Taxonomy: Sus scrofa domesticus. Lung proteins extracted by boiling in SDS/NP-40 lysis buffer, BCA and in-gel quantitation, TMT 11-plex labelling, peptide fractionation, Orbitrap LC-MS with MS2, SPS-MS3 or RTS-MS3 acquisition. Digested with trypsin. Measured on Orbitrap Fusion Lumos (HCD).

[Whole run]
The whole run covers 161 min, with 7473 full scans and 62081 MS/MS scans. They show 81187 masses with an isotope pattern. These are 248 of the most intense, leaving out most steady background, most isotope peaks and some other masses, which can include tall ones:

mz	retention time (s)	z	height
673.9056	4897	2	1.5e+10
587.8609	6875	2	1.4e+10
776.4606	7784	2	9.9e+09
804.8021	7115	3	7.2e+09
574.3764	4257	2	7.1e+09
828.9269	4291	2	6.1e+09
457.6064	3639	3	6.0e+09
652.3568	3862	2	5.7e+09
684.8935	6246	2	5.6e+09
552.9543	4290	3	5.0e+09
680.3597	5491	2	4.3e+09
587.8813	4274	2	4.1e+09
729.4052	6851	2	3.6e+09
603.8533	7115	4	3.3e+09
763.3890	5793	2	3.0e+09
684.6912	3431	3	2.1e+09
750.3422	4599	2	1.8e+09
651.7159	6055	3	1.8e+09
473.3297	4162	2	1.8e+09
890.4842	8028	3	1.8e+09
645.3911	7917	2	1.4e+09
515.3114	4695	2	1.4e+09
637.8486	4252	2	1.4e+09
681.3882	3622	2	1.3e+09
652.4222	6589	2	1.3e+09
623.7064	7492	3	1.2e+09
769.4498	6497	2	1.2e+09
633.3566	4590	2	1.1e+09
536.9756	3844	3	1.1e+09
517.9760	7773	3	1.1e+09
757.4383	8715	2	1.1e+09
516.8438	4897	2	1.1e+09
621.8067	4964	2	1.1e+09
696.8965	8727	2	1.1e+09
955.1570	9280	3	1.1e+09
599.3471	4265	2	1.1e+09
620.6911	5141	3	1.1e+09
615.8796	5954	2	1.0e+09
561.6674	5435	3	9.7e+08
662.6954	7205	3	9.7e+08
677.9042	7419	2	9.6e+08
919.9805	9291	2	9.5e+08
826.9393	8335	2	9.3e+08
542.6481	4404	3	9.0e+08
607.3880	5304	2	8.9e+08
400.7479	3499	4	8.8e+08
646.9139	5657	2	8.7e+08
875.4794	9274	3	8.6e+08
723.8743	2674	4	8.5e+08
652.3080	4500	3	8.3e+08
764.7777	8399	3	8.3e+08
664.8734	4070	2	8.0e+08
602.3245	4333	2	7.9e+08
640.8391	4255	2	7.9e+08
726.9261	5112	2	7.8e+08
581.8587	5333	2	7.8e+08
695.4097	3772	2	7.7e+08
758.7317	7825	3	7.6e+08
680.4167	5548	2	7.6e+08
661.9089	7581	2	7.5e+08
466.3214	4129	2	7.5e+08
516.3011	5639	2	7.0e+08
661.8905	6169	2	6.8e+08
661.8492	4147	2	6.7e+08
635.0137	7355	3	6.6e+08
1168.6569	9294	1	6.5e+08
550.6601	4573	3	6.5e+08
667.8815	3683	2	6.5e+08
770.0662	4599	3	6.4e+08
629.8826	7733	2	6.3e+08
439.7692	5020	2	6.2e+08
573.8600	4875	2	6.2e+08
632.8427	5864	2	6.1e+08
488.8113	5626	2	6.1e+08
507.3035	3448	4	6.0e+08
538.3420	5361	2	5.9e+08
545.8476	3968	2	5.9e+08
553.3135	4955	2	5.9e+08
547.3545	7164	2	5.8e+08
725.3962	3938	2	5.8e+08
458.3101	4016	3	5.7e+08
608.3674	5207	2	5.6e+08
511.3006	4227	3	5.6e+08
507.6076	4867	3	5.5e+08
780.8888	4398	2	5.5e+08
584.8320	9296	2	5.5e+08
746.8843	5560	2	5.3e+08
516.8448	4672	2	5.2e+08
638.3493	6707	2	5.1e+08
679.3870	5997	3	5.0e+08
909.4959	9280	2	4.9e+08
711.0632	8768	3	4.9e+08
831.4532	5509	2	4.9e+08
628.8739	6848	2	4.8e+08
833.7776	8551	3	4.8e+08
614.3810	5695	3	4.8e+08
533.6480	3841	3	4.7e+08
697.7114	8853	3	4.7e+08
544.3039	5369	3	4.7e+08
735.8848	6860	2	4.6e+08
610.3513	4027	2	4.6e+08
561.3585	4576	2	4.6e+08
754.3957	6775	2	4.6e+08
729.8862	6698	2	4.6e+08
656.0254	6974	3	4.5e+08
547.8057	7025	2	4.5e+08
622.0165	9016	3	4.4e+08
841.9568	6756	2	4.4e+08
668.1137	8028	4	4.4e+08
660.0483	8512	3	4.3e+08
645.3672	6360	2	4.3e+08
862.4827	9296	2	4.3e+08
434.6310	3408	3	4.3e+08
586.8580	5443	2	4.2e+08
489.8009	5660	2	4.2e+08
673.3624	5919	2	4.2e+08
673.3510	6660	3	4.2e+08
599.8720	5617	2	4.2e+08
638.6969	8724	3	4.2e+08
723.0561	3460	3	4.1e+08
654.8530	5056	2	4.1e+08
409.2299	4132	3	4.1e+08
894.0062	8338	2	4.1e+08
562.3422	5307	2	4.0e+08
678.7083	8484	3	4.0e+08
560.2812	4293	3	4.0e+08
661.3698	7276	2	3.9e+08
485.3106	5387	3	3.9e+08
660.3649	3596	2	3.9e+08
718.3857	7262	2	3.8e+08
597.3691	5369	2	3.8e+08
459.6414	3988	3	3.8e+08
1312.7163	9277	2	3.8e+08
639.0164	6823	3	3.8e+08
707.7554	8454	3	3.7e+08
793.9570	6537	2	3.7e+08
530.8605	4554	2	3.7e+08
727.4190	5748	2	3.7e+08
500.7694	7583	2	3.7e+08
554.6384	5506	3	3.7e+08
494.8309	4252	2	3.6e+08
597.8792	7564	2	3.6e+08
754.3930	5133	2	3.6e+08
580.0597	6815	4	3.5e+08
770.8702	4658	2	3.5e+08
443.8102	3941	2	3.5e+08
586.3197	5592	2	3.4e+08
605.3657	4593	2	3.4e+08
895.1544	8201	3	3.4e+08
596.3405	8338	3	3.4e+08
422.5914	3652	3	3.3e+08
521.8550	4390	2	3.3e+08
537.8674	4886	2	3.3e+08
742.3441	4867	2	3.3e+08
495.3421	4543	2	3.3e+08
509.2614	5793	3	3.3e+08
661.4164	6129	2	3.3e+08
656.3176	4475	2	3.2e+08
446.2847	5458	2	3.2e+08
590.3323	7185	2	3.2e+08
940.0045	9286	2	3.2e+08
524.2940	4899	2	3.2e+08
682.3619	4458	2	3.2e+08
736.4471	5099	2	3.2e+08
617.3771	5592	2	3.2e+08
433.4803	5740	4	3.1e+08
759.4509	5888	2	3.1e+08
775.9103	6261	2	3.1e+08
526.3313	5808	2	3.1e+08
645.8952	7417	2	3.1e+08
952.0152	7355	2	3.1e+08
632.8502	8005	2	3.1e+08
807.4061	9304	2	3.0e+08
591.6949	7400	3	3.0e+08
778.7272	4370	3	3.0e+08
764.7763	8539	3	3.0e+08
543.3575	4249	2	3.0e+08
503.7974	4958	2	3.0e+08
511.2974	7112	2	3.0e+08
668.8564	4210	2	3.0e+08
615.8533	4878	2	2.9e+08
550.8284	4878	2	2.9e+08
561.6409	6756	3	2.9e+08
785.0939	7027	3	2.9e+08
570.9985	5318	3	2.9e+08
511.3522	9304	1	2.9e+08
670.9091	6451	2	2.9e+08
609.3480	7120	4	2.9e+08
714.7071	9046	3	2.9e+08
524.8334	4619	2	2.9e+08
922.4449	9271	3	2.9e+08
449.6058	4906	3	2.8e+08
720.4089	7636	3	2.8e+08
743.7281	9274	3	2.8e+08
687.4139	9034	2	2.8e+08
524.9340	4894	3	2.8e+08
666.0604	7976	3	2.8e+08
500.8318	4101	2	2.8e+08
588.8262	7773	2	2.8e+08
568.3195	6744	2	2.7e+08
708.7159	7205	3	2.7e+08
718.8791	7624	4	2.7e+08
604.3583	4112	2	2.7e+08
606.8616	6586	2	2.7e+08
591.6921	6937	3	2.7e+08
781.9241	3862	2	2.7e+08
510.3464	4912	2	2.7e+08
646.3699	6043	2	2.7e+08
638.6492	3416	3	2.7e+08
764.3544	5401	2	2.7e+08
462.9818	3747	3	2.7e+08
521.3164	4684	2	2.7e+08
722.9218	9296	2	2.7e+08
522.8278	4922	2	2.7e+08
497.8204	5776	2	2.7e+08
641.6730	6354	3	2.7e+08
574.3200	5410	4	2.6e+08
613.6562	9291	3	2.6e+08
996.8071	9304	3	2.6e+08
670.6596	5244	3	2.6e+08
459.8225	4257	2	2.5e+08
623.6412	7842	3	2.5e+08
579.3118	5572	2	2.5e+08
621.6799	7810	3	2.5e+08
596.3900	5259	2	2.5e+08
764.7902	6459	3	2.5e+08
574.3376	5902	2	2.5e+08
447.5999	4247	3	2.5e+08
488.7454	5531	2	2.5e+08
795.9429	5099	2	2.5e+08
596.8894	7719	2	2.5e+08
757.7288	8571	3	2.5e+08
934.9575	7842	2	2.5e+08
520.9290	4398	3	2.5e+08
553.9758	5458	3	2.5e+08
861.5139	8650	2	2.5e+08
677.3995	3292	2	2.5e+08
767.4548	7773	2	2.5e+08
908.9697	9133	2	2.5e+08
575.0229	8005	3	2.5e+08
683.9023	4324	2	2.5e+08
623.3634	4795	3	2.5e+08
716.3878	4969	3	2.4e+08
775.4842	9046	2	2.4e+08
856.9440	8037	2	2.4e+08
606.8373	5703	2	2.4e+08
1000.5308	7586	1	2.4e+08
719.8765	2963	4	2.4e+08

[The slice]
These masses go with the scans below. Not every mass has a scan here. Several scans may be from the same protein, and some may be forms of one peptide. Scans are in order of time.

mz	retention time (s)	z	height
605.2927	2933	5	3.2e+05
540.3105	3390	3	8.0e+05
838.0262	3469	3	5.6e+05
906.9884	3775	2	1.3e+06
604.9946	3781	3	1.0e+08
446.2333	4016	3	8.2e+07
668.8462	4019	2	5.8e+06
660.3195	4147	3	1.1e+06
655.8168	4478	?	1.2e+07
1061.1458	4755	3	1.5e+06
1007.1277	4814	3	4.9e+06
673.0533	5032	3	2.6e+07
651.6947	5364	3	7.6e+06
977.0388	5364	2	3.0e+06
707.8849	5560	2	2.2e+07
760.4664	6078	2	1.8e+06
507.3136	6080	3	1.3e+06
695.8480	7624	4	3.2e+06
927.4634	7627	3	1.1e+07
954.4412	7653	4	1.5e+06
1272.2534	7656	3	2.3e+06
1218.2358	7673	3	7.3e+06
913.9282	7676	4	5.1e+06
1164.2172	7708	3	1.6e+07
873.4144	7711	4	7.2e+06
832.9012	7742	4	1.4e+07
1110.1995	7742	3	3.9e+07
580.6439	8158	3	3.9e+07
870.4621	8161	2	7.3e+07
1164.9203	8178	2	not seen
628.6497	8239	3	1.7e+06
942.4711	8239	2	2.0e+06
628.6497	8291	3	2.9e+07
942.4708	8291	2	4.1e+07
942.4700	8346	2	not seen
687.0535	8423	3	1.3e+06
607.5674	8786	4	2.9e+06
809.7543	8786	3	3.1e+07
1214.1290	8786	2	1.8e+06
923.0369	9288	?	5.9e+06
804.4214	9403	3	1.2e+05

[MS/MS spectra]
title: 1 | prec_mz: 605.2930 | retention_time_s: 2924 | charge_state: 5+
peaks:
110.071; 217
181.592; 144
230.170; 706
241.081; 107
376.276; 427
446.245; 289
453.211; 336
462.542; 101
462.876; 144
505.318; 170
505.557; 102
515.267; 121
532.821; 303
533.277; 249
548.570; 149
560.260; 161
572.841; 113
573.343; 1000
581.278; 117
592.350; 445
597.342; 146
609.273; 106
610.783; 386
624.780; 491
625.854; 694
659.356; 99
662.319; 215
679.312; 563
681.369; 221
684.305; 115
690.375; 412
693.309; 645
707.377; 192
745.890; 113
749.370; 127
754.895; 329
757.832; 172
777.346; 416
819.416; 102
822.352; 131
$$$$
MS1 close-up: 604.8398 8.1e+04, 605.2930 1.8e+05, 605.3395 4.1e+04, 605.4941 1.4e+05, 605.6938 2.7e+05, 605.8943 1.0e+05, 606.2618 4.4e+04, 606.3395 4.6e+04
Potential peptides:
1) (+229.16)-SESEDGEREHEEEGEK(+229.16)DSEK(+229.16) (confidence 0.99)
Protein: Receptor-type tyrosine-protein phosphatase gamma (PTPRG, A0A8D0XBE4)
Fragment matches: Imm-H (110.071), whole tag (230.170), y_1 (376.276), b_2 (446.245), b_10+++ (462.542), b_10+++ iso1 (462.876), y_2 (505.318), b_11+++ (505.557), b_3-H2O (515.267), y_5++ (532.821), b_3 (533.277), b_12+++ (548.570), b_8++ (560.260), y_3 (592.350), y_6++ (597.342), b_9++ (624.780), y_7++ (625.854), internal GEK(+229.16)D (659.356), b_4 (662.319), y_8-H2O++ (681.369), b_10-H2O++ (684.305), y_8++ (690.375), b_10++ (693.309), y_4 (707.377), y_9-H2O++ (745.890), y_15+++ (749.370), y_9++ (754.895), b_11++ (757.832), b_5 (777.346), y_10++ (819.416), b_12++ (822.352)

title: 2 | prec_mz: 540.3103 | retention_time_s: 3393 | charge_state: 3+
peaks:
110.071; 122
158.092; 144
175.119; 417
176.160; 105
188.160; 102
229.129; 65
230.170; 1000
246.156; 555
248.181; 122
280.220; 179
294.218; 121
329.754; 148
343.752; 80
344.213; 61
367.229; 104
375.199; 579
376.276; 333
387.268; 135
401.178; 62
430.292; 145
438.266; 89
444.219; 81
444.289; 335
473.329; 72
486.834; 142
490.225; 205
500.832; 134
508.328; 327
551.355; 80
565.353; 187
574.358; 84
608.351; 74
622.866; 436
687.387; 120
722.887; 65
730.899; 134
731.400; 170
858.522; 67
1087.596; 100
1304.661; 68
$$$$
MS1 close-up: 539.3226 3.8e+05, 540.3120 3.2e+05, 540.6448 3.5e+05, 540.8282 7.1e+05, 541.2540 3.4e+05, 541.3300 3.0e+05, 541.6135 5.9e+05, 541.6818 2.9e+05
Potential peptides:
1) (+229.16)-K(+229.16)VSNLEN(+0.98)EAR (confidence 0.99)
Protein: Laminin subunit gamma-1 (LAMC1, A0A8D0REQ7)
Fragment matches: y_1-NH3 (158.092), y_1 (175.119), y_2-NH3 (229.129), whole tag (230.170), y_2 (246.156), b_1++ (294.218), b_2++ (343.752), y_3 (375.199), b_3++ (387.268), b_4++ (444.289), y_4 (490.225), b_5++ (500.832), b_6++ (565.353), b_7++ (622.866), b_8++ (687.387)

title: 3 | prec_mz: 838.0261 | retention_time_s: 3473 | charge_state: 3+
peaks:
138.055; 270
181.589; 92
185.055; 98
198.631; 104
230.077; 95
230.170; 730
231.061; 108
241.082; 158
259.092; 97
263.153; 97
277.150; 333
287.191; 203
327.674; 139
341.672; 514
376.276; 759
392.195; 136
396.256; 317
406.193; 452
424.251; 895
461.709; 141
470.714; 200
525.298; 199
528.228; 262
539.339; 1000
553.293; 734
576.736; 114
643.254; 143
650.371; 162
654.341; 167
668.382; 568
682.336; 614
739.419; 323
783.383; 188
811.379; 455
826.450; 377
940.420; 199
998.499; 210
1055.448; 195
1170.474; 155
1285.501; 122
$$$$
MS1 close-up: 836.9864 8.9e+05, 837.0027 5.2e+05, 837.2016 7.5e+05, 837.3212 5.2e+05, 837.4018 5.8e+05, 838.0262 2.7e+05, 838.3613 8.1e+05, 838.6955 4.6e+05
Potential peptides:
1) (+229.16)-GHEEEEDDDNDGDSAEYK(+229.16) (confidence 0.99)
Protein: Histidine rich calcium binding protein (HRC, A0A8D0TWF8)
Fragment matches: internal DN (230.077), whole tag (230.170), internal DD (231.061), internal EE-H2O (241.082), internal EE (259.092), b_3++ (277.150), b_1 (287.191), b_4++ (341.672), y_1 (376.276), a_2 (396.256), b_5++ (406.193), b_2 (424.251), b_6-H2O++ (461.709), b_6++ (470.714), a_3 (525.298), b_7++ (528.228), y_2 (539.339), b_3 (553.293), b_8-H2O++ (576.736), b_9++ (643.254), y_3-H2O (650.371), a_4 (654.341), y_3 (668.382), b_4 (682.336), y_4 (739.419), a_5 (783.383), b_5 (811.379), y_5 (826.450), b_6 (940.420), y_7 (998.499), b_7 (1055.448), b_8 (1170.474), b_9 (1285.501)

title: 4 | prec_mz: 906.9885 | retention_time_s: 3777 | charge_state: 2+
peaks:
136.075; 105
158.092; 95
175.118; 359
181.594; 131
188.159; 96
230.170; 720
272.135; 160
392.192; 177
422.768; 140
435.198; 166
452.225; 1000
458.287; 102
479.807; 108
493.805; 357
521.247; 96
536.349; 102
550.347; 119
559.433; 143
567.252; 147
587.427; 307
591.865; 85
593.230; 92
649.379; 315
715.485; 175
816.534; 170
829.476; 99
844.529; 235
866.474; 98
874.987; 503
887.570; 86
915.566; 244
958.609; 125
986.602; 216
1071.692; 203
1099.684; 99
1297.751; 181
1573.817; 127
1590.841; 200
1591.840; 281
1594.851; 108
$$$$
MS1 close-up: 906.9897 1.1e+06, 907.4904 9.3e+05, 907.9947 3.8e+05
Potential peptides:
1) (+229.16)-K(+229.16)QEAAIM(+15.99)DYNR (confidence 0.99)
Protein: Laminin subunit gamma-1 (LAMC1, A0A8D0REQ7)
Fragment matches: Imm-Y (136.075), y_1-NH3 (158.092), y_1 (175.118), whole tag (230.170), y_2-NH3 (272.135), y_3-NH3 (435.198), y_3 (452.225), b_5++ (493.805), b_6++ (550.347), a_1 (559.433), y_4 (567.252), b_1 (587.427), b_2 (715.485), a_3 (816.534), b_3 (844.529), precursor-CH4SO++ (874.987), a_4 (887.570), b_4 (915.566), a_5 (958.609), b_5 (986.602), a_6 (1071.692), b_6 (1099.684), b_8-CH4SO (1297.751)

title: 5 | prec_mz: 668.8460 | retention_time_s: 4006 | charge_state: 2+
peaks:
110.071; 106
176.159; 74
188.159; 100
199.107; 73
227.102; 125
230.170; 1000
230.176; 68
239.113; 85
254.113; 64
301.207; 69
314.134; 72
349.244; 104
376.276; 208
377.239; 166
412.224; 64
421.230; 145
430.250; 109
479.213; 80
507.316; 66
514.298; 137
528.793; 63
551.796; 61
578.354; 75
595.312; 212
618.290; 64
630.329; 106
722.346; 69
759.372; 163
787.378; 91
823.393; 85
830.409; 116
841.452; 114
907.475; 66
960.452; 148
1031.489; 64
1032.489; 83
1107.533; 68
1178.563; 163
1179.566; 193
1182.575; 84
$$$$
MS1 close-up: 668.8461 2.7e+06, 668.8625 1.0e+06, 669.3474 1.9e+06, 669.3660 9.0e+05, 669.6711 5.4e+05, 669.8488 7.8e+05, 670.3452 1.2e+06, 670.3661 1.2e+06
Potential peptides:
1) (+229.16)-FHTSRPESF (confidence 0.99)
Protein: Laminin subunit gamma-1 (LAMC1, A0A8D0REQ7)
Fragment matches: Imm-H (110.071), whole tag (230.170), internal PES (314.134), a_1 (349.244), b_1 (377.239), b_5-NH3++ (421.230), y_4 (479.213), b_2 (514.298), y_5-NH3 (618.290), y_6 (722.346), y_7 (823.393), b_5-NH3 (841.452), y_8 (960.452)

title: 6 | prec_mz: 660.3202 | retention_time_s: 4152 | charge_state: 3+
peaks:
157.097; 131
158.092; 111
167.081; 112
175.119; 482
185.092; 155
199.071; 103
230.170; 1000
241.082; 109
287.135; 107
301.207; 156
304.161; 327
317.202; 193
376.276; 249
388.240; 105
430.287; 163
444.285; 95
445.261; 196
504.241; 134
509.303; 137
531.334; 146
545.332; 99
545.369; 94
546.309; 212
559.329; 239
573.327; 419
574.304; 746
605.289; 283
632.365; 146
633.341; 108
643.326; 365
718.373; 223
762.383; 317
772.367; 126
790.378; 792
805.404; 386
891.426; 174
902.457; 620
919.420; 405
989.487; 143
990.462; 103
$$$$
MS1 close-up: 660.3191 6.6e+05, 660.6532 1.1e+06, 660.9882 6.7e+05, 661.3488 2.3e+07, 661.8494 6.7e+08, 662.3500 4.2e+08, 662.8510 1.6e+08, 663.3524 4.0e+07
Potential peptides:
1) (+229.16)-ASGESEEASPSLTAEER (confidence 0.99)
Protein: [histone H3]-trimethyl-L-lysine(27) demethylase (KDM6A, A0A0B8RTJ6)
Fragment matches: internal SP-CO (157.097), y_1-NH3 (158.092), internal SP-H2O (167.081), y_1 (175.119), internal SP (185.092), whole tag (230.170), y_2-NH3 (287.135), b_1 (301.207), y_2 (304.161), b_2 (388.240), b_3 (445.261), y_4 (504.241), a_4 (546.309), b_4 (574.304), y_5 (605.289), b_5-H2O (643.326), y_6 (718.373), a_6 (762.383), b_6-H2O (772.367), b_6 (790.378), y_7 (805.404), a_7 (891.426), y_8 (902.457), b_7 (919.420), y_9 (989.487), b_8 (990.462)

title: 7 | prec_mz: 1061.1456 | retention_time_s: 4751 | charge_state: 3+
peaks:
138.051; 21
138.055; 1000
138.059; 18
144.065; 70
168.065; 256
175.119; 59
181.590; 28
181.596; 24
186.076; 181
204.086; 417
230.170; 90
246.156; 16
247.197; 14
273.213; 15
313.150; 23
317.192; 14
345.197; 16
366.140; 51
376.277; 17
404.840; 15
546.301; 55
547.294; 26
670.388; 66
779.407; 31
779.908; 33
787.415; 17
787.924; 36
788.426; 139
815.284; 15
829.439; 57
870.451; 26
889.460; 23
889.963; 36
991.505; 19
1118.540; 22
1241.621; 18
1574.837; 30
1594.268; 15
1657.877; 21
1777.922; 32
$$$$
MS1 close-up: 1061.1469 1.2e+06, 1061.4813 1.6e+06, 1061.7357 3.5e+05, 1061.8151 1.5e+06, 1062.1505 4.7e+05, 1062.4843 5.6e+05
Potential peptides:
1) (+229.16)-NISQDLETQAAR, glycosylated (about 1607 Da of glycan, composition uncertain) (confidence 0.90)
Protein: Laminin subunit gamma-1 (LAMC1, A0A8D0REQ7)
Fragment matches: oxonium HexNAc fragment (138.055), oxonium HexNAc fragment (144.065), oxonium HexNAc-2H2O (168.065), y_1 (175.119), oxonium HexNAc-H2O (186.076), oxonium HexNAc (204.086), whole tag (230.170), y_2 (246.156), y_3 (317.192), oxonium HexHexNAc (366.140), y_5 (546.301), b_5 (787.415), Y0++ (787.924), y_7 (788.426), Y1++ (889.460), Y1++ iso1 (889.963), y_10 (1118.540), b_9-NH3 (1241.621), Y0 (1574.837), Y1 (1777.922)

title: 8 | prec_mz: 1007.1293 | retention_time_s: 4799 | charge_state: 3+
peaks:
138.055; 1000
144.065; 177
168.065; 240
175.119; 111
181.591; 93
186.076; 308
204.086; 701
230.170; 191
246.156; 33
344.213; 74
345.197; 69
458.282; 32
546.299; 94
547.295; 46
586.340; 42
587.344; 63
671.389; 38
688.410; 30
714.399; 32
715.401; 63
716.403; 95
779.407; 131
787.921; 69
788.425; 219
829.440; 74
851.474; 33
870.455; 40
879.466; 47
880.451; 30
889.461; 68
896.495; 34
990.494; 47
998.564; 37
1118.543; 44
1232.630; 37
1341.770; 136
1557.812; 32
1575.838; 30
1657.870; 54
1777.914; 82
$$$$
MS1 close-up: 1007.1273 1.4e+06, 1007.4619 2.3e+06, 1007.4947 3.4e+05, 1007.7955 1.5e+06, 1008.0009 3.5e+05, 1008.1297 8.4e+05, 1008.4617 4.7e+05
Potential peptides:
1) (+229.16)-NISQDLETQAAR, glycosylated (about 1445 Da of glycan, composition uncertain) (confidence 0.90)
Protein: Laminin subunit gamma-1 (LAMC1, A0A8D0REQ7)
Fragment matches: oxonium HexNAc fragment (138.055), oxonium HexNAc fragment (144.065), oxonium HexNAc-2H2O (168.065), y_1 (175.119), oxonium HexNAc-H2O (186.076), oxonium HexNAc (204.086), whole tag (230.170), y_2 (246.156), b_1 (344.213), y_5 (546.299), Y0++ (787.921), y_7 (788.425), Y1++ (889.461), y_10 (1118.543), Y1 (1777.914)

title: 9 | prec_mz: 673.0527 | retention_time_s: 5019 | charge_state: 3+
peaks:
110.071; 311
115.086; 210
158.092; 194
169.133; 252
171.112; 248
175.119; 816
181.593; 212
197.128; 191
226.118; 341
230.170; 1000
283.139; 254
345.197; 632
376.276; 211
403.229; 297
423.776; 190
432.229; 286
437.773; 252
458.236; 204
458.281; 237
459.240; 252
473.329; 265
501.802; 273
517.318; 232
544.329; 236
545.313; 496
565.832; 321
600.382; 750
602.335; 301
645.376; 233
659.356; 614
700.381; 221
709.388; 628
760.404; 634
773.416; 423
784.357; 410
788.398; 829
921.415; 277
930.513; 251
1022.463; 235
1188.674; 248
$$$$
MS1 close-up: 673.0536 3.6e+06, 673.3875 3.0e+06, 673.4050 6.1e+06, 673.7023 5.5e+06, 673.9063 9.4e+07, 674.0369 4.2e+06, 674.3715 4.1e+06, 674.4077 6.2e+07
Potential peptides:
1) (+229.16)-GK(+229.16)TEQQTADQLLAR (confidence 0.90)
Protein: Laminin subunit gamma-1 (LAMC1, A0A8D0REQ7)
Fragment matches: y_1-NH3 (158.092), y_1 (175.119), whole tag (230.170), b_4++ (437.773), b_5++ (501.802), b_6++ (565.832), y_5 (600.382), b_9-H2O++ (700.381), b_9++ (709.388), b_10++ (773.416)
Probably mixed in: (+229.16)-DLSGGEPQGAPTPVMTHHEDLDR/4 at m/z 672.83, with y_3 (403.229), b_2 (458.281), b_3 (545.313), b_4 (602.335), b_5 (659.356), y_6 (784.357), b_6 (788.398), y_7 (921.415), y_8 (1022.463)

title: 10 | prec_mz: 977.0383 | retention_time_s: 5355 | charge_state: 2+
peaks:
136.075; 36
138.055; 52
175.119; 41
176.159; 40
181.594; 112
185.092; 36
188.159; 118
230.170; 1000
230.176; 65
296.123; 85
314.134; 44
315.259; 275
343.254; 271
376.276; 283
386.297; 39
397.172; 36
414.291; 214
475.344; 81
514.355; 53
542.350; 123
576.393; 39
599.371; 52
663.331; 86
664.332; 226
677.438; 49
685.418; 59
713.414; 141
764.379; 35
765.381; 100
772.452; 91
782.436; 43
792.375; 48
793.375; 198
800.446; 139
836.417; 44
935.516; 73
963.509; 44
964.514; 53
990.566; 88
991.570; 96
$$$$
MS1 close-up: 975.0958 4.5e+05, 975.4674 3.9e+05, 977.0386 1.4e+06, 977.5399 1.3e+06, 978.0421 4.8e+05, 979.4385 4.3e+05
Potential peptides:
1) (+229.16)-IAQGNSYPSETTVK(+229.16) (confidence 0.99)
Protein: Laminin subunit gamma-1 (LAMC1, A0A8D0REQ7)
Fragment matches: Imm-Y (136.075), internal PS (185.092), whole tag (230.170), internal PSE-H2O (296.123), internal PSE (314.134), a_1 (315.259), b_1 (343.254), y_1 (376.276), a_2 (386.297), b_2 (414.291), y_2 (475.344), a_3 (514.355), b_3 (542.350), y_3 (576.393), b_4 (599.371), y_4 (677.438), a_5 (685.418), b_5 (713.414), a_6 (772.452), b_6-H2O (782.436), b_6 (800.446), a_7 (935.516), b_7 (963.509), b_7 iso1 (964.514), y_7 (990.566), y_7 iso1 (991.570)

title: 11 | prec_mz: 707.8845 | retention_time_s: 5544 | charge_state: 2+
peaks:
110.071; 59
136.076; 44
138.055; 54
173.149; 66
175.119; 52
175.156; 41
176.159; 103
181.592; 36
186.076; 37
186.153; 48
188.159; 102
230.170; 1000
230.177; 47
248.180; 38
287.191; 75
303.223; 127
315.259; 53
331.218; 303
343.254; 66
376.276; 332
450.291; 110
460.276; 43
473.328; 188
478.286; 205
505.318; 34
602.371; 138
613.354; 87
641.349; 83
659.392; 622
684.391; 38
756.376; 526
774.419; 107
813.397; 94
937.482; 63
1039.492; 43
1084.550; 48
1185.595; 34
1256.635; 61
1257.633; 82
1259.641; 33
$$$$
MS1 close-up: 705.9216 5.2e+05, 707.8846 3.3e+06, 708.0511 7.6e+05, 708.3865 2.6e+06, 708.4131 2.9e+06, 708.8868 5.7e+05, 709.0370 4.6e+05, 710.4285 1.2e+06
Potential peptides:
1) (+229.16)-TFYDGPEK(+229.16) (confidence 0.99)
Protein: NADH dehydrogenase [ubiquinone] 1 beta subcomplex subunit 5, mitochondrial (NDUFB5, A0A8D0U647)
Fragment matches: Imm-Y (136.076), whole tag (230.170), a_1 (303.223), b_1 (331.218), y_1 (376.276), a_2 (450.291), b_2-H2O (460.276), b_2 (478.286), y_2 (505.318), y_3 (602.371), a_3 (613.354), b_3 (641.349), y_4 (659.392), b_4 (756.376), y_5 (774.419), b_5 (813.397), y_6 (937.482), b_7 (1039.492), y_7 (1084.550)

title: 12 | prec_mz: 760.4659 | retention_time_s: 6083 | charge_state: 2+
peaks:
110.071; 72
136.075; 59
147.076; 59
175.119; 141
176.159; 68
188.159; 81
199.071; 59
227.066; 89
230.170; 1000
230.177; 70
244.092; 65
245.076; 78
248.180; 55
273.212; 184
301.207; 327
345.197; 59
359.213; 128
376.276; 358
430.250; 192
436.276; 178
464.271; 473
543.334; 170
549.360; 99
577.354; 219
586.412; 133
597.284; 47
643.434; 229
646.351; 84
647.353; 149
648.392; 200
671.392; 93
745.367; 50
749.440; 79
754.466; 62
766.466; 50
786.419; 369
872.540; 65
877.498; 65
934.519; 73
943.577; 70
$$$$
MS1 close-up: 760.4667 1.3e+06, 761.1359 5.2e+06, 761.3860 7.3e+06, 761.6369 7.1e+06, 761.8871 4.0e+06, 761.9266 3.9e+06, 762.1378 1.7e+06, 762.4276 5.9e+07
Potential peptides:
1) (+229.16)-AYIATQGPLK(+229.16) (confidence 0.99)
Protein: Receptor-type tyrosine-protein phosphatase gamma (PTPRG, A0A8D0XBE4)
Fragment matches: Imm-Y (136.075), whole tag (230.170), a_1 (273.212), b_1 (301.207), y_1 (376.276), a_2 (436.276), b_2 (464.271), a_3 (549.360), b_3 (577.354), y_3 (586.412), y_4 (643.434), b_4 (648.392), b_5 (749.440), y_5-NH3 (754.466), y_6 (872.540), b_6 (877.498), b_7 (934.519), y_7 (943.577)

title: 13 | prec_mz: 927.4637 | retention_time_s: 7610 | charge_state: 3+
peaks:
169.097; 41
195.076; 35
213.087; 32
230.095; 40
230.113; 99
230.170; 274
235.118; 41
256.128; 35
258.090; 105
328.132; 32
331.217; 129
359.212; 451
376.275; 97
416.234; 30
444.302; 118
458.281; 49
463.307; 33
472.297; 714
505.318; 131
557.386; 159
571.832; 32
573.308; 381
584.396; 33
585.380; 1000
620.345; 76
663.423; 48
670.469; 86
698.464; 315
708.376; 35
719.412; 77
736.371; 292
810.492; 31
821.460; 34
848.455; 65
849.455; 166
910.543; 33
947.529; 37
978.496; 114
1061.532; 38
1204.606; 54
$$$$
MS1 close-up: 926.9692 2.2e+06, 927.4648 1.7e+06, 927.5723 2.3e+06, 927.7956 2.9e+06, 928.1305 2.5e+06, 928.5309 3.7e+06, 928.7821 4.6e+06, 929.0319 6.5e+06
Potential peptides:
1) (+229.16)-EVDYLETQNPASPC(+57.02)VEVDEK(+229.16) (confidence 0.99)
Protein: Olfactomedin like 3 (OLFML3, H6UWK6)
Fragment matches: whole tag (230.170), internal PAS (256.128), a_1 (331.217), b_1 (359.212), y_1 (376.275), b_2 (458.281), y_2 (505.318), b_3 (573.308), y_3 (620.345), a_4 (708.376), y_4 (719.412), b_4 (736.371), a_5 (821.460), y_5 (848.455), b_5 (849.455), y_6 (947.529), b_6 (978.496), b_7-H2O (1061.532), y_8 (1204.606)

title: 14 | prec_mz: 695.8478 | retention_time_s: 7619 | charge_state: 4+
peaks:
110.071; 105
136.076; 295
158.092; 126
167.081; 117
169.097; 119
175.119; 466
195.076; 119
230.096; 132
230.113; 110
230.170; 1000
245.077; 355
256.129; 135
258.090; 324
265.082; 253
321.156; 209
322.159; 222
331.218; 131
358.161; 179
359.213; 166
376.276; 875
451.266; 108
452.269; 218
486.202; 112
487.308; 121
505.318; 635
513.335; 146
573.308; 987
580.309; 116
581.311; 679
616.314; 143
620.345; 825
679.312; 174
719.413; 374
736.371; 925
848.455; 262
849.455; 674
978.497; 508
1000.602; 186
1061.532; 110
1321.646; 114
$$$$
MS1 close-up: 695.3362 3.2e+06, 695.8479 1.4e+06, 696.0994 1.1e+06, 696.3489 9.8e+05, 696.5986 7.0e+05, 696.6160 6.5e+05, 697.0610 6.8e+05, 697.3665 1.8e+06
Same neutral mass as scan 13, at another charge and at about the same time. Recurring here: scan 13's b_4, b_5, b_6, y_1, y_2, y_3, y_4 and y_5.
Potential peptides:
1) (+229.16)-EVDYLETQNPASPC(+57.02)VEVDEK(+229.16) (confidence 0.99)
Protein: Olfactomedin like 3 (OLFML3, H6UWK6)
Fragment matches: Imm-Y (136.076), internal PA (169.097), internal PC(+57.02)-CO (230.096), internal TQ (230.113), whole tag (230.170), internal DE (245.077), internal PAS (256.129), internal PC(+57.02) (258.090), a_1 (331.218), b_1 (359.213), y_1 (376.276), internal PC(+57.02)VE (486.202), y_2-H2O (487.308), y_2 (505.318), b_3 (573.308), y_3 (620.345), y_4 (719.413), b_4 (736.371), y_5 (848.455), b_5 (849.455), b_6 (978.497), b_7-H2O (1061.532), b_9 (1321.646)

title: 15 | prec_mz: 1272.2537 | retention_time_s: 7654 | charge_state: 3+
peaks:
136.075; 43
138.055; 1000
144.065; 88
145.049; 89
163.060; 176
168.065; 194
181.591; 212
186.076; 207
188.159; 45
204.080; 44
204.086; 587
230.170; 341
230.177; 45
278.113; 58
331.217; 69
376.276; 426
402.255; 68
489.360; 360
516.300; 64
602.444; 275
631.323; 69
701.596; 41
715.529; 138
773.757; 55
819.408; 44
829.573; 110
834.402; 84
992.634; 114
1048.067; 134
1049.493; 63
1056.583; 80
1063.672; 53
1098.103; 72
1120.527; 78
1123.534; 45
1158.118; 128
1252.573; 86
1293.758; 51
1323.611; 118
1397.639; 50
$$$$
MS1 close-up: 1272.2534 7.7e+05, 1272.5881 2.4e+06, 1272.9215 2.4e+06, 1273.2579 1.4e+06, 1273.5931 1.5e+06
Potential peptides:
1) (+229.16)-TAN(+1702.58)DTSTEAYNLLLK(+229.16) (confidence 0.90)
Protein: Laminin subunit gamma-1 (LAMC1, A0A8D0REQ7)
Fragment matches: Imm-Y (136.075), oxonium HexNAc fragment (138.055), oxonium HexNAc fragment (144.065), oxonium HexNAc-2H2O (168.065), oxonium HexNAc-H2O (186.076), oxonium HexNAc (204.086), whole tag (230.170), internal YN (278.113), b_1 (331.217), y_1 (376.276), b_2 (402.255), y_2 (489.360), b_3 (516.300), y_3 (602.444), b_4 (631.323), y_4 (715.529), b_6 (819.408), y_5 (829.573), y_6 (992.634), b_8 (1049.493), Y0++ (1056.583), y_7 (1063.672), b_9 (1120.527), Y1++ (1158.118), y_9 (1293.758), b_11 (1397.639)

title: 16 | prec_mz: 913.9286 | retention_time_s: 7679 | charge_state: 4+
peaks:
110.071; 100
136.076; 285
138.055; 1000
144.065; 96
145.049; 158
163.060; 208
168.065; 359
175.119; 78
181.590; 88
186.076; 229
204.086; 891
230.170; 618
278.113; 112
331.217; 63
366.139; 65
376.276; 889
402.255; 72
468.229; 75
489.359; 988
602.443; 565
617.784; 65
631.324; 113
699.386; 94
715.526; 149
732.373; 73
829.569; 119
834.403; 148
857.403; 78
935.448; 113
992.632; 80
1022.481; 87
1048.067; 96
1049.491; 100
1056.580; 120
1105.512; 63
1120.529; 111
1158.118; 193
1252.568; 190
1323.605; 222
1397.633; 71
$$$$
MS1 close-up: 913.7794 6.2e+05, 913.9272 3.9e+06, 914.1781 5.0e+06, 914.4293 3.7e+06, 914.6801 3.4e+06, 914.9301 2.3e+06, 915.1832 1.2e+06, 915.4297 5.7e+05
Potential peptides:
1) (+229.16)-TAN(+1540.53)DTSTEAYNLLLK(+229.16) (confidence 0.90)
Protein: Laminin subunit gamma-1 (LAMC1, A0A8D0REQ7)
Fragment matches: Imm-Y (136.076), oxonium HexNAc fragment (138.055), oxonium HexNAc fragment (144.065), oxonium HexNAc-2H2O (168.065), oxonium HexNAc-H2O (186.076), oxonium HexNAc (204.086), whole tag (230.170), internal YN (278.113), b_1 (331.217), oxonium HexHexNAc (366.139), y_1 (376.276), b_2 (402.255), y_2 (489.359), y_3 (602.443), b_4 (631.324), y_4 (715.526), b_5 (732.373), y_5 (829.569), y_6 (992.632), b_8 (1049.491), Y0++ (1056.580), b_9 (1120.529), Y1++ (1158.118), b_11 (1397.633)

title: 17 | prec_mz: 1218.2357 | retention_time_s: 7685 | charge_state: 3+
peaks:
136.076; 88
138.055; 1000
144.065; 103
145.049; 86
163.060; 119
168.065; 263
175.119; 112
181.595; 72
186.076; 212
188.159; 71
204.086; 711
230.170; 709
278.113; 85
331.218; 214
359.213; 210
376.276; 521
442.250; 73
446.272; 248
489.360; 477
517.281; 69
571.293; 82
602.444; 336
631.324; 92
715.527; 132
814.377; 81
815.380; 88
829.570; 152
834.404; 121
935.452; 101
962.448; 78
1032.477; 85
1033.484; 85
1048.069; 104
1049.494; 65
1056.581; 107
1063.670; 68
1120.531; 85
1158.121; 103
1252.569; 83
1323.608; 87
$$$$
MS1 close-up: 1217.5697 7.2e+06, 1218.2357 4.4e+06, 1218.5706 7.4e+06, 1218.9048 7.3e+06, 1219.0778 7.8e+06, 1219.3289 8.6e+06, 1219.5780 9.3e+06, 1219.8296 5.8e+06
Potential peptides:
1) (+229.16)-TAN(+1540.53)DTSTEAYNLLLK(+229.16) (confidence 0.90)
Protein: Laminin subunit gamma-1 (LAMC1, A0A8D0REQ7)
Fragment matches: Imm-Y (136.076), oxonium HexNAc fragment (138.055), oxonium HexNAc fragment (144.065), oxonium HexNAc-2H2O (168.065), oxonium HexNAc-H2O (186.076), oxonium HexNAc (204.086), whole tag (230.170), internal YN (278.113), b_1 (331.218), y_1 (376.276), y_2 (489.360), y_3 (602.444), b_4 (631.324), y_4 (715.527), y_5 (829.570), b_8 (1049.494), Y0++ (1056.581), y_7 (1063.670), b_9 (1120.531), Y1++ (1158.121)

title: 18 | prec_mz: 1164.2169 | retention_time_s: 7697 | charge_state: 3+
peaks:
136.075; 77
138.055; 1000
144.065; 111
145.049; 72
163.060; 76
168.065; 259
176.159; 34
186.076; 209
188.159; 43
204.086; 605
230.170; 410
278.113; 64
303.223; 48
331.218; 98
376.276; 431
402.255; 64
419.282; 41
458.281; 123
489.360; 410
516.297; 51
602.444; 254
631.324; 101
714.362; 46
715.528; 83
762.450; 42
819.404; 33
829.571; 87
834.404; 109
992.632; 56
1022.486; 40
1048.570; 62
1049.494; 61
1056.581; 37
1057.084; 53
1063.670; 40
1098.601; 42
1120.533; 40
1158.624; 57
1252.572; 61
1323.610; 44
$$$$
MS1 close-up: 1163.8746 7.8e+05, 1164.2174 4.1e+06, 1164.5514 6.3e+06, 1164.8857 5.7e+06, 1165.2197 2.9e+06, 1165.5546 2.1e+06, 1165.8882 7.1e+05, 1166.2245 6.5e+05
Potential peptides: no reliable match

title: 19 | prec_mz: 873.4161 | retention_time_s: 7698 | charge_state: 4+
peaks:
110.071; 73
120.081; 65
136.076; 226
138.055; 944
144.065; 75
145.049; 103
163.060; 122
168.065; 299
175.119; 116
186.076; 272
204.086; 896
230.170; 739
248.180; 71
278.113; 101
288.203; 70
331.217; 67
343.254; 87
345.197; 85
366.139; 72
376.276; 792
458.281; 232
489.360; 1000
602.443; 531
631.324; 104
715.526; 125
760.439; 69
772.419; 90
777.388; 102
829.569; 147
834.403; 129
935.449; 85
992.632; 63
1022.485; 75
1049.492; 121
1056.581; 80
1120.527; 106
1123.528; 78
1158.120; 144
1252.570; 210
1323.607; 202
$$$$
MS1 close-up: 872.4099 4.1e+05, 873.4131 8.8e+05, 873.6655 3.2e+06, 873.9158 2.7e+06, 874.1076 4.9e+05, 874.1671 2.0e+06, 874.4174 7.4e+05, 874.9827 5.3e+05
Potential peptides:
1) (+229.16)-TAN(+1378.48)DTSTEAYNLLLK(+229.16) (confidence 0.90)
Protein: Laminin subunit gamma-1 (LAMC1, A0A8D0REQ7)
Fragment matches: Imm-Y (136.076), oxonium HexNAc fragment (138.055), oxonium HexNAc fragment (144.065), oxonium HexNAc-2H2O (168.065), oxonium HexNAc-H2O (186.076), oxonium HexNAc (204.086), whole tag (230.170), internal YN (278.113), b_1 (331.217), oxonium HexHexNAc (366.139), y_1 (376.276), y_2 (489.360), y_3 (602.443), b_4 (631.324), y_4 (715.526), Y1+++ (772.419), y_5 (829.569), y_6 (992.632), b_8 (1049.492), Y0++ (1056.581), b_9 (1120.527), Y1++ (1158.120)

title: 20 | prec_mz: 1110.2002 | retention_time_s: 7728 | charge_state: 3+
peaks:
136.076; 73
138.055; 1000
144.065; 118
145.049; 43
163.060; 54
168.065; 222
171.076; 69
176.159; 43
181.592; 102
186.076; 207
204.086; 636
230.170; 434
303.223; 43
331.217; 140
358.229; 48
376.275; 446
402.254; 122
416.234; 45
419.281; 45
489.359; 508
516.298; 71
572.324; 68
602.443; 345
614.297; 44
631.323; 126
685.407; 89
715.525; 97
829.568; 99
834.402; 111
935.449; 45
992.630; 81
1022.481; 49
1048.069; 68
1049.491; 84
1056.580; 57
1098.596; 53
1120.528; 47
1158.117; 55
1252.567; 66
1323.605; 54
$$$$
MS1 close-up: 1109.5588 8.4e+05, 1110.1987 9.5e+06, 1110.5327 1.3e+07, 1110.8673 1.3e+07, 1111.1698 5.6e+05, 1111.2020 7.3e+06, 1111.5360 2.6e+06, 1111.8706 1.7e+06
Potential peptides:
1) (+229.16)-TAN(+1216.42)DTSTEAYNLLLK(+229.16) (confidence 0.90)
Protein: Laminin subunit gamma-1 (LAMC1, A0A8D0REQ7)
Fragment matches: Imm-Y (136.076), oxonium HexNAc fragment (138.055), oxonium HexNAc fragment (144.065), oxonium HexNAc-2H2O (168.065), oxonium HexNAc-H2O (186.076), oxonium HexNAc (204.086), whole tag (230.170), a_1 (303.223), b_1 (331.217), y_1 (376.275), b_2 (402.254), y_2 (489.359), b_3 (516.298), y_3 (602.443), b_4-NH3 (614.297), b_4 (631.323), y_4 (715.525), y_5 (829.568), y_6 (992.630), b_8 (1049.491), Y0++ (1056.580), b_9 (1120.528), Y1++ (1158.117)

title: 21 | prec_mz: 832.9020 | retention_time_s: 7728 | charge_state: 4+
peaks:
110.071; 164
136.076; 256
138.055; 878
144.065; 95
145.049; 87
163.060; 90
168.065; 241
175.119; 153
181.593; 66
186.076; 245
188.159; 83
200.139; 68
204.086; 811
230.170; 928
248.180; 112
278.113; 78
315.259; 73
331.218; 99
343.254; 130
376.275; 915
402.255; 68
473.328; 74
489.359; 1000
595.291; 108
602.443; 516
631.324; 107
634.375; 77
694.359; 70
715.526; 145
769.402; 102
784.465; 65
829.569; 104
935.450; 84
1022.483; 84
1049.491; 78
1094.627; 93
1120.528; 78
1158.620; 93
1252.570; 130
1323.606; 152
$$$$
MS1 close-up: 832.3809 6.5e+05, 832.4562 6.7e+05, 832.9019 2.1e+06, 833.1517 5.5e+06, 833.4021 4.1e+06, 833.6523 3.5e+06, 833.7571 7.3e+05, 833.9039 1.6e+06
Potential peptides: no reliable match

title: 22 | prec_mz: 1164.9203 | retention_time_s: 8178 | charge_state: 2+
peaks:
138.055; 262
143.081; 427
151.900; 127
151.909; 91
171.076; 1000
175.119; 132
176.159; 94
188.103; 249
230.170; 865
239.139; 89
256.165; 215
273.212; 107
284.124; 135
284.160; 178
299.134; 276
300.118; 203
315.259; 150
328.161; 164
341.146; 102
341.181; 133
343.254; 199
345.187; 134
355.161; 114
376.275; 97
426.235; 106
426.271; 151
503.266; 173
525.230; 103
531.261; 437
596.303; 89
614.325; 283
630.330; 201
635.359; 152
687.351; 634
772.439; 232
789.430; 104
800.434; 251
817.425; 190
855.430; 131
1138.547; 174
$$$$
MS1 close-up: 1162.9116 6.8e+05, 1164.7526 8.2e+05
Potential peptides: not identified

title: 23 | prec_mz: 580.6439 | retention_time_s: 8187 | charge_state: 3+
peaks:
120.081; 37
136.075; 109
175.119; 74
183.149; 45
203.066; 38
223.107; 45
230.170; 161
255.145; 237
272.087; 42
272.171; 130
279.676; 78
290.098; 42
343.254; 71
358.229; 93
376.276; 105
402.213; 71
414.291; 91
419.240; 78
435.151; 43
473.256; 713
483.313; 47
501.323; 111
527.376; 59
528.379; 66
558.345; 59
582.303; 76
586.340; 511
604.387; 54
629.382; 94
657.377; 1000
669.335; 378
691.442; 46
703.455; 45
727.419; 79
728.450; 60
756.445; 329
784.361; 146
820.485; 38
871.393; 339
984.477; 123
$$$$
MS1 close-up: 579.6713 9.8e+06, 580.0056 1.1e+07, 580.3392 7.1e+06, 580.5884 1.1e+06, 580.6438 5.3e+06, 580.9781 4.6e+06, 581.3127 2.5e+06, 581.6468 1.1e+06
Potential peptides:
1) (+229.16)-QDIAVISDSYFPR (confidence 0.99)
Protein: Laminin subunit gamma-1 (LAMC1, A0A8D0REQ7)
Fragment matches: Imm-F (120.081), Imm-Y (136.075), y_1 (175.119), internal SD (203.066), whole tag (230.170), y_2-NH3 (255.145), internal SDS-H2O (272.087), y_2 (272.171), internal SDS (290.098), b_1 (358.229), y_3-NH3 (402.213), y_3 (419.240), b_2 (473.256), a_3 (558.345), y_4 (582.303), b_3 (586.340), a_4 (629.382), b_4 (657.377), y_5 (669.335), a_5 (728.450), b_5 (756.445), y_6 (784.361), y_7 (871.393), y_8 (984.477)
Probably mixed in: (+229.16)-LASPEPLVAFSHHVLDK(+229.16)/4 at m/z 580.34, with y_1 (376.276), b_2 (414.291), b_3 (501.323), y_3 (604.387), y_4 (703.455), b_5 (727.419)

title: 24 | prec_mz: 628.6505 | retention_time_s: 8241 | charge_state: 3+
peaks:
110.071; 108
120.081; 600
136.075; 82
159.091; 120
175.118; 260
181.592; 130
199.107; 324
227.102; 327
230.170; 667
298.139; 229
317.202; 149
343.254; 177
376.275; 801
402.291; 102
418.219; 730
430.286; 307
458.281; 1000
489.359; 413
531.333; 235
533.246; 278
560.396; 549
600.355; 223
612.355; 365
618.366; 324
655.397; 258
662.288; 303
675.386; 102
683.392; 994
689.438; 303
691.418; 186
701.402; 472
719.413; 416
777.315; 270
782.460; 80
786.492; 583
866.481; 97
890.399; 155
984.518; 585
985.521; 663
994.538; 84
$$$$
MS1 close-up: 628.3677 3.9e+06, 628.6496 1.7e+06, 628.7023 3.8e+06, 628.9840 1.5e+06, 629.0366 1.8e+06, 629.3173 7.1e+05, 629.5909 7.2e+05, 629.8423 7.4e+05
Potential peptides:
1) (+229.16)-SITSTFQIDEDGWR (confidence 0.99)
Protein: Laminin subunit gamma-1 (LAMC1, A0A8D0REQ7)
Fragment matches: Imm-F (120.081), Imm-W (159.091), y_1 (175.118), whole tag (230.170), b_1 (317.202), a_2 (402.291), y_3 (418.219), b_2 (430.286), b_3 (531.333), y_4 (533.246), b_4-H2O (600.355), b_4 (618.366), y_5 (662.288), a_5 (691.418), b_5-H2O (701.402), b_5 (719.413), y_6 (777.315), b_6 (866.481), y_7 (890.399), b_7 (994.538)

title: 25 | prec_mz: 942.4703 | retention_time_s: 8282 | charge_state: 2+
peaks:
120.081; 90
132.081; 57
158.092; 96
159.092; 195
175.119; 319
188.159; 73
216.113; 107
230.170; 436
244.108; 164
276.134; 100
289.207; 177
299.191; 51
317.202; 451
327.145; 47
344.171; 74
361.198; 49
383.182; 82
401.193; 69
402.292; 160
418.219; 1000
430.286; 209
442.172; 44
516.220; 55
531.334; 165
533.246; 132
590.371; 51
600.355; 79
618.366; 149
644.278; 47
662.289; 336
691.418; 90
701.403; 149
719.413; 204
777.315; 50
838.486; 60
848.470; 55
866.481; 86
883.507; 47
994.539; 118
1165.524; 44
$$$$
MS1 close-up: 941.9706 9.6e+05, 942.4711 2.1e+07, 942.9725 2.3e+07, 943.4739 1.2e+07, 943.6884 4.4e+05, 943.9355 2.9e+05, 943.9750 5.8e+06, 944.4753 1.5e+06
The same neutral mass as scan 24, in a different charge state. Shared peaks include scan 24's b_5, b_6, b_7, y_1, y_3, y_4, y_5 and y_6.
Potential peptides:
1) (+229.16)-SITSTFQIDEDGWR (confidence 0.99)
Protein: Laminin subunit gamma-1 (LAMC1, A0A8D0REQ7)
Fragment matches: Imm-F (120.081), y_1-NH3 (158.092), Imm-W (159.092), y_1 (175.119), internal GW-CO (216.113), whole tag (230.170), internal GW (244.108), internal FQ (276.134), a_1 (289.207), b_1 (317.202), y_2-NH3 (344.171), y_2 (361.198), y_3-NH3 (401.193), a_2 (402.292), y_3 (418.219), b_2 (430.286), y_4-NH3 (516.220), b_3 (531.334), y_4 (533.246), a_4 (590.371), b_4-H2O (600.355), b_4 (618.366), y_5-H2O (644.278), y_5 (662.289), a_5 (691.418), b_5-H2O (701.403), b_5 (719.413), y_6 (777.315), a_6 (838.486), b_6-H2O (848.470), b_6 (866.481), b_7 (994.539), y_9 (1165.524)

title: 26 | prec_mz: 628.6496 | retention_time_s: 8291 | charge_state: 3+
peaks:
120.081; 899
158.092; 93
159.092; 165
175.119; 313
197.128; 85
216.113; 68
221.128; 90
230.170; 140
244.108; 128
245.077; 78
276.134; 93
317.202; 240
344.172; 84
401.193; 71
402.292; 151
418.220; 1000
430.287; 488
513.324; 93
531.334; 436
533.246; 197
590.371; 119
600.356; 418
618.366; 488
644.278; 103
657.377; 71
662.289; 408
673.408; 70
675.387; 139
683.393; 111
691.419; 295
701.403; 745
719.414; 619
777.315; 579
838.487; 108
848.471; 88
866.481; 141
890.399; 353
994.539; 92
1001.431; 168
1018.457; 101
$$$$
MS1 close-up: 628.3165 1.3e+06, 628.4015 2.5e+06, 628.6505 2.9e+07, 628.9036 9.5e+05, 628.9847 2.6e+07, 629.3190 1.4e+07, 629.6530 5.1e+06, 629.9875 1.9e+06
Same neutral mass as scan 25, in a different charge state and at about the same time. Recurring here: scan 25's b_5, b_6, b_7, y_1, y_3, y_4, y_5 and y_6.
Potential peptides:
1) (+229.16)-SITSTFQIDEDGWR (confidence 0.99)
Protein: Laminin subunit gamma-1 (LAMC1, A0A8D0REQ7)
Fragment matches: Imm-F (120.081), y_1-NH3 (158.092), Imm-W (159.092), y_1 (175.119), internal GW-CO (216.113), whole tag (230.170), internal GW (244.108), internal DE (245.077), internal FQ (276.134), b_1 (317.202), y_2-NH3 (344.172), y_3-NH3 (401.193), a_2 (402.292), y_3 (418.220), b_2 (430.287), b_3-H2O (513.324), b_3 (531.334), y_4 (533.246), a_4 (590.371), b_4-H2O (600.356), b_4 (618.366), y_5-H2O (644.278), y_5 (662.289), a_5 (691.419), b_5-H2O (701.403), b_5 (719.414), y_6 (777.315), a_6 (838.487), b_6-H2O (848.471), b_6 (866.481), y_7 (890.399), b_7 (994.539), y_8-NH3 (1001.431), y_8 (1018.457)

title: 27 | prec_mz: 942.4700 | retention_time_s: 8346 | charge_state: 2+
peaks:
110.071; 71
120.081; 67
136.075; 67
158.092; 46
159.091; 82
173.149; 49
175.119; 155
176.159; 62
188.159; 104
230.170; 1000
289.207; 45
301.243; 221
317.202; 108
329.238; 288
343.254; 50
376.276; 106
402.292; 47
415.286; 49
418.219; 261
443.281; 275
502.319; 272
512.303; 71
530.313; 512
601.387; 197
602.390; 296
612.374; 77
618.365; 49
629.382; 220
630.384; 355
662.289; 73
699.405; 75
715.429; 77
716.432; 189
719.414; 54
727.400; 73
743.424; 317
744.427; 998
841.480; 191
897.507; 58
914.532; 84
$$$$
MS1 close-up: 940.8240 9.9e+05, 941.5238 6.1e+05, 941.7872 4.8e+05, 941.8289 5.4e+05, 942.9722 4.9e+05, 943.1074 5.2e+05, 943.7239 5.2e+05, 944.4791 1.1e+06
The same precursor as scan 25. Shared peaks include scan 25's b_1, b_4, b_5, y_1, y_3 and y_5.
Potential peptides:
1) (+229.16)-SITSTFQIDEDGWR (confidence 0.85)
2) other (confidence 0.15)
Protein: Laminin subunit gamma-1 (LAMC1, A0A8D0REQ7)
Fragment matches: Imm-F (120.081), y_1-NH3 (158.092), Imm-W (159.091), y_1 (175.119), whole tag (230.170), a_1 (289.207), b_1 (317.202), a_2 (402.292), y_3 (418.219), b_4 (618.365), y_5 (662.289), b_5 (719.414)

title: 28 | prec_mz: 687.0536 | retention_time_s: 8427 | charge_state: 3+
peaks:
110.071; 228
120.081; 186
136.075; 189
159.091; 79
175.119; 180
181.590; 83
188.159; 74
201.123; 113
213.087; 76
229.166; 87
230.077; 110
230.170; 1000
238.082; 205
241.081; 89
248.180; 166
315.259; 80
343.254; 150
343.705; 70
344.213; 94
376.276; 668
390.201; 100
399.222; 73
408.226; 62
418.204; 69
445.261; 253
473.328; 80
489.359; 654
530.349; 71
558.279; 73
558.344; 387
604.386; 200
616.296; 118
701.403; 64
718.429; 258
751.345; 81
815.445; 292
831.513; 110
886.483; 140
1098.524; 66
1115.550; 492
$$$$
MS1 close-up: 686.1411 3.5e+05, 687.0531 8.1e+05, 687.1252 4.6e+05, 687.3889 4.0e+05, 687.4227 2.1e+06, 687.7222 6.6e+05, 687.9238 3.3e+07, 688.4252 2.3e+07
Potential peptides:
1) (+229.16)-NTLQEANDILNN(+0.98)LK(+229.16) (confidence 0.99)
Protein: Laminin subunit gamma-1 (LAMC1, A0A8D0REQ7)
Fragment matches: internal ND (230.077), whole tag (230.170), b_1 (344.213), y_1 (376.276), b_2 (445.261), y_2 (489.359), a_3 (530.349), b_3 (558.344), y_3 (604.386), y_4-NH3 (701.403), y_4 (718.429), b_5 (815.445), y_5 (831.513), b_6 (886.483), b_8-NH3 (1098.524), b_8 (1115.550)

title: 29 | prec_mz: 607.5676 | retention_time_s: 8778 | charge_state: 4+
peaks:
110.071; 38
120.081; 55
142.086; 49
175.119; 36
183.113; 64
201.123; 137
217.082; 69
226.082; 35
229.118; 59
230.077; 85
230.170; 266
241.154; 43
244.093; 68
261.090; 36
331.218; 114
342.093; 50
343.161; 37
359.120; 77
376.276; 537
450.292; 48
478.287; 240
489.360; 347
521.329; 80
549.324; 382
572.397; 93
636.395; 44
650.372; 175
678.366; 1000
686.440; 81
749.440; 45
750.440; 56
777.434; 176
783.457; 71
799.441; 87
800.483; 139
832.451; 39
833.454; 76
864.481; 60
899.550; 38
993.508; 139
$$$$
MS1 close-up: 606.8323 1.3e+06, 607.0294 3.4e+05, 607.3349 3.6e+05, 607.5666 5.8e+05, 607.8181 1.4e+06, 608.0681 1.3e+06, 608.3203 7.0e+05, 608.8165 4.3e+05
Potential peptides:
1) (+229.16)-TFAEVTDLDNEVNNM(+15.99)LK(+229.16) (confidence 0.99)
Protein: Laminin subunit gamma-1 (LAMC1, A0A8D0REQ7)
Fragment matches: Imm-F (120.081), internal VT-H2O (183.113), internal VT (201.123), internal TD (217.082), internal NE-H2O (226.082), internal EV (229.118), internal DN (230.077), whole tag (230.170), internal NE (244.093), b_1 (331.218), internal LDN (343.161), internal DNE (359.120), y_1 (376.276), a_2 (450.292), b_2 (478.287), y_2 (489.360), a_3 (521.329), b_3 (549.324), y_3-CH4SO (572.397), y_3 (636.395), a_4 (650.372), b_4 (678.366), y_4-CH4SO (686.440), a_5 (749.440), y_4 (750.440), b_5 (777.434), y_5-CH4SO (800.483), y_5 (864.481), y_6-CH4SO (899.550), b_7 (993.508)

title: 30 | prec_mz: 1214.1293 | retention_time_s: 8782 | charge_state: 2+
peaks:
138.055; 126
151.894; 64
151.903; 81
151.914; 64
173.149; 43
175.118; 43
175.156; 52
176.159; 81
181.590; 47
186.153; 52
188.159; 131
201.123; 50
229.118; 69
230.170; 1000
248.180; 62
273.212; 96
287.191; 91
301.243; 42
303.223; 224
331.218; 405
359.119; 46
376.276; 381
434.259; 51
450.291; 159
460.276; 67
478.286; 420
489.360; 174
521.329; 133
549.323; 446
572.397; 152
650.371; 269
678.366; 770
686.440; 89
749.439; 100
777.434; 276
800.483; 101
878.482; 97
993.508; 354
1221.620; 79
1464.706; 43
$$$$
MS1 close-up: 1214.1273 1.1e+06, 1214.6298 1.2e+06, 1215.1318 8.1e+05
Same neutral mass as scan 29, in a different charge state and at about the same time. Shared peaks include scan 29's b_1, b_2, b_3, b_4, b_5, b_7, y_1 and y_2.
Potential peptides:
1) (+229.16)-TFAEVTDLDNEVNNM(+15.99)LK(+229.16) (confidence 0.99)
Protein: Laminin subunit gamma-1 (LAMC1, A0A8D0REQ7)
Fragment matches: internal VT (201.123), internal EV (229.118), whole tag (230.170), a_1 (303.223), b_1 (331.218), internal DNE (359.119), y_1 (376.276), a_2 (450.291), b_2-H2O (460.276), b_2 (478.286), y_2 (489.360), a_3 (521.329), b_3 (549.323), y_3-CH4SO (572.397), a_4 (650.371), b_4 (678.366), y_4-CH4SO (686.440), a_5 (749.439), b_5 (777.434), y_5-CH4SO (800.483), b_6 (878.482), b_7 (993.508), b_9 (1221.620), b_11 (1464.706)

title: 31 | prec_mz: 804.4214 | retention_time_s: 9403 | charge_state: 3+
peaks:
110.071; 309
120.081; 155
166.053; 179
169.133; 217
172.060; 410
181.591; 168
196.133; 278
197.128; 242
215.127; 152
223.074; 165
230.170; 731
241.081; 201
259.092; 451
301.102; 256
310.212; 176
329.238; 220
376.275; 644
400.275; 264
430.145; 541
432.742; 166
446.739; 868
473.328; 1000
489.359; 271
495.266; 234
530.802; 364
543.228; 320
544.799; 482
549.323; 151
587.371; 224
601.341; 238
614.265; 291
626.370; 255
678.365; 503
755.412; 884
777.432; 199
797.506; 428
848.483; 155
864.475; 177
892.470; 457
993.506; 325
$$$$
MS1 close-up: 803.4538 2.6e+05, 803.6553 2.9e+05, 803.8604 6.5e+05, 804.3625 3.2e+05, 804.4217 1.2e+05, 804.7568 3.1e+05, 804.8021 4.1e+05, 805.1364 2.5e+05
Compared with scan 29, this peptide measures about 16.00 Da lighter. The peaks in common include scan 29's b_3, b_4, b_5, b_7, y_1 and y_2. Shifted by that mass: scan 29's y_5 to 848.483.
Potential peptides:
1) (+229.16)-TFAEVTDLDNEVNNMLK(+229.16) (confidence 0.90)
Protein: Laminin subunit gamma-1 (LAMC1, A0A8D0REQ7)
Fragment matches: Imm-F (120.081), whole tag (230.170), y_1 (376.275), y_2 (489.359), b_3 (549.323), b_4 (678.365), b_5 (777.432), y_5 (848.483), b_7 (993.506)
Probably mixed in: (+229.16)-VAPEEHPVLLTEAPLNPK(+229.16)/3 at m/z 804.80, with b_2 (400.275), y_2 (473.328), y_3 (587.371), b_4 (626.370), b_5 (755.412), y_5 (797.506), b_6 (892.470)

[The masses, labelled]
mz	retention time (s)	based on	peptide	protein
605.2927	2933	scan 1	(+229.16)-SESEDGEREHEEEGEK(+229.16)DSEK(+229.16)	PTPRG
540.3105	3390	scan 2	(+229.16)-K(+229.16)VSNLEN(+0.98)EAR	LAMC1
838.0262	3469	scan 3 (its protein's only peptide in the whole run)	(+229.16)-GHEEEEDDDNDGDSAEYK(+229.16)	HRC (rests on one peptide)
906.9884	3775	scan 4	(+229.16)-K(+229.16)QEAAIM(+15.99)DYNR	LAMC1
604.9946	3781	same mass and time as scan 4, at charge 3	(+229.16)-K(+229.16)QEAAIM(+15.99)DYNR	LAMC1
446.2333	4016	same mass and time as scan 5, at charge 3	(+229.16)-FHTSRPESF	LAMC1
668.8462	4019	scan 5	(+229.16)-FHTSRPESF	LAMC1
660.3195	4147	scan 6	(+229.16)-ASGESEEASPSLTAEER	KDM6A
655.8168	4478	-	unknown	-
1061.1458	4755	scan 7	(+229.16)-NISQDLETQAAR plus an N-glycan near 1607 Da; its composition is open	LAMC1
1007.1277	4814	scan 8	(+229.16)-NISQDLETQAAR, glycosylated (about 1445 Da of glycan, composition uncertain)	LAMC1
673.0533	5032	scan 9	(+229.16)-GK(+229.16)TEQQTADQLLAR	LAMC1
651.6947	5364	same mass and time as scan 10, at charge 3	(+229.16)-IAQGNSYPSETTVK(+229.16)	LAMC1
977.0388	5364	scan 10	(+229.16)-IAQGNSYPSETTVK(+229.16)	LAMC1
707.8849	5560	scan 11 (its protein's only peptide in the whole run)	(+229.16)-TFYDGPEK(+229.16)	NDUFB5 (rests on one peptide)
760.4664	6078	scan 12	(+229.16)-AYIATQGPLK(+229.16)	PTPRG
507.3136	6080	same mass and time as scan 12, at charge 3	(+229.16)-AYIATQGPLK(+229.16)	PTPRG
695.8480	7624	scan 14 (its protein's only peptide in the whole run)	(+229.16)-EVDYLETQNPASPC(+57.02)VEVDEK(+229.16)	OLFML3 (rests on one peptide)
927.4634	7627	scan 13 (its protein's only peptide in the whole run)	(+229.16)-EVDYLETQNPASPC(+57.02)VEVDEK(+229.16)	OLFML3 (rests on one peptide)
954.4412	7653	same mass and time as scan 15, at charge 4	(+229.16)-TAN(+1702.58)DTSTEAYNLLLK(+229.16)	LAMC1
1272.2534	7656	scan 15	(+229.16)-TAN(+1702.58)DTSTEAYNLLLK(+229.16)	LAMC1
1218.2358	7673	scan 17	(+229.16)-TAN(+1540.53)DTSTEAYNLLLK(+229.16)	LAMC1
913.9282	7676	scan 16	(+229.16)-TAN(+1540.53)DTSTEAYNLLLK(+229.16)	LAMC1
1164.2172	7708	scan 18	unknown	-
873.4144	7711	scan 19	(+229.16)-TAN(+1378.48)DTSTEAYNLLLK(+229.16)	LAMC1
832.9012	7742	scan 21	unknown	-
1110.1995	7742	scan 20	(+229.16)-TAN(+1216.42)DTSTEAYNLLLK(+229.16)	LAMC1
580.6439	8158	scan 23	(+229.16)-QDIAVISDSYFPR	LAMC1
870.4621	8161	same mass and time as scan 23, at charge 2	(+229.16)-QDIAVISDSYFPR	LAMC1
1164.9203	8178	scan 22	unknown	-
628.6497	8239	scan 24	(+229.16)-SITSTFQIDEDGWR	LAMC1
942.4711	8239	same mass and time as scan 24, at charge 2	(+229.16)-SITSTFQIDEDGWR	LAMC1
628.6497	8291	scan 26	(+229.16)-SITSTFQIDEDGWR	LAMC1
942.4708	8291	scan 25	(+229.16)-SITSTFQIDEDGWR	LAMC1
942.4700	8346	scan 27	(+229.16)-SITSTFQIDEDGWR	LAMC1
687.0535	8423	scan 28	(+229.16)-NTLQEANDILNN(+0.98)LK(+229.16)	LAMC1
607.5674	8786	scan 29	(+229.16)-TFAEVTDLDNEVNNM(+15.99)LK(+229.16)	LAMC1
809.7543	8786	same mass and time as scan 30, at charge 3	(+229.16)-TFAEVTDLDNEVNNM(+15.99)LK(+229.16)	LAMC1
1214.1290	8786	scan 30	(+229.16)-TFAEVTDLDNEVNNM(+15.99)LK(+229.16)	LAMC1
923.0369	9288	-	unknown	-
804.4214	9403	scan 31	(+229.16)-TFAEVTDLDNEVNNMLK(+229.16)	LAMC1

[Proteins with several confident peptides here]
- Scans 1 and 12: 2 peptides of Receptor-type tyrosine-protein phosphatase gamma (PTPRG, A0A8D0XBE4). These scans cover residues 598-617 and 927-936 of its 1452 residues.
- Scans 2, 4, 5, 7, 8, 9, 10, 15, 16, 17, 19, 20, 23, 24, 25, 26, 27, 28, 29, 30 and 31: 11 peptides of Laminin subunit gamma-1 (LAMC1, A0A8D0REQ7). These scans cover residues 151-159, 513-526, 544-556, 608-621, 1202-1216, 1240-1251, 1327-1340, 1357-1370, 1449-1465 and 1556-1576 of its 1608 residues.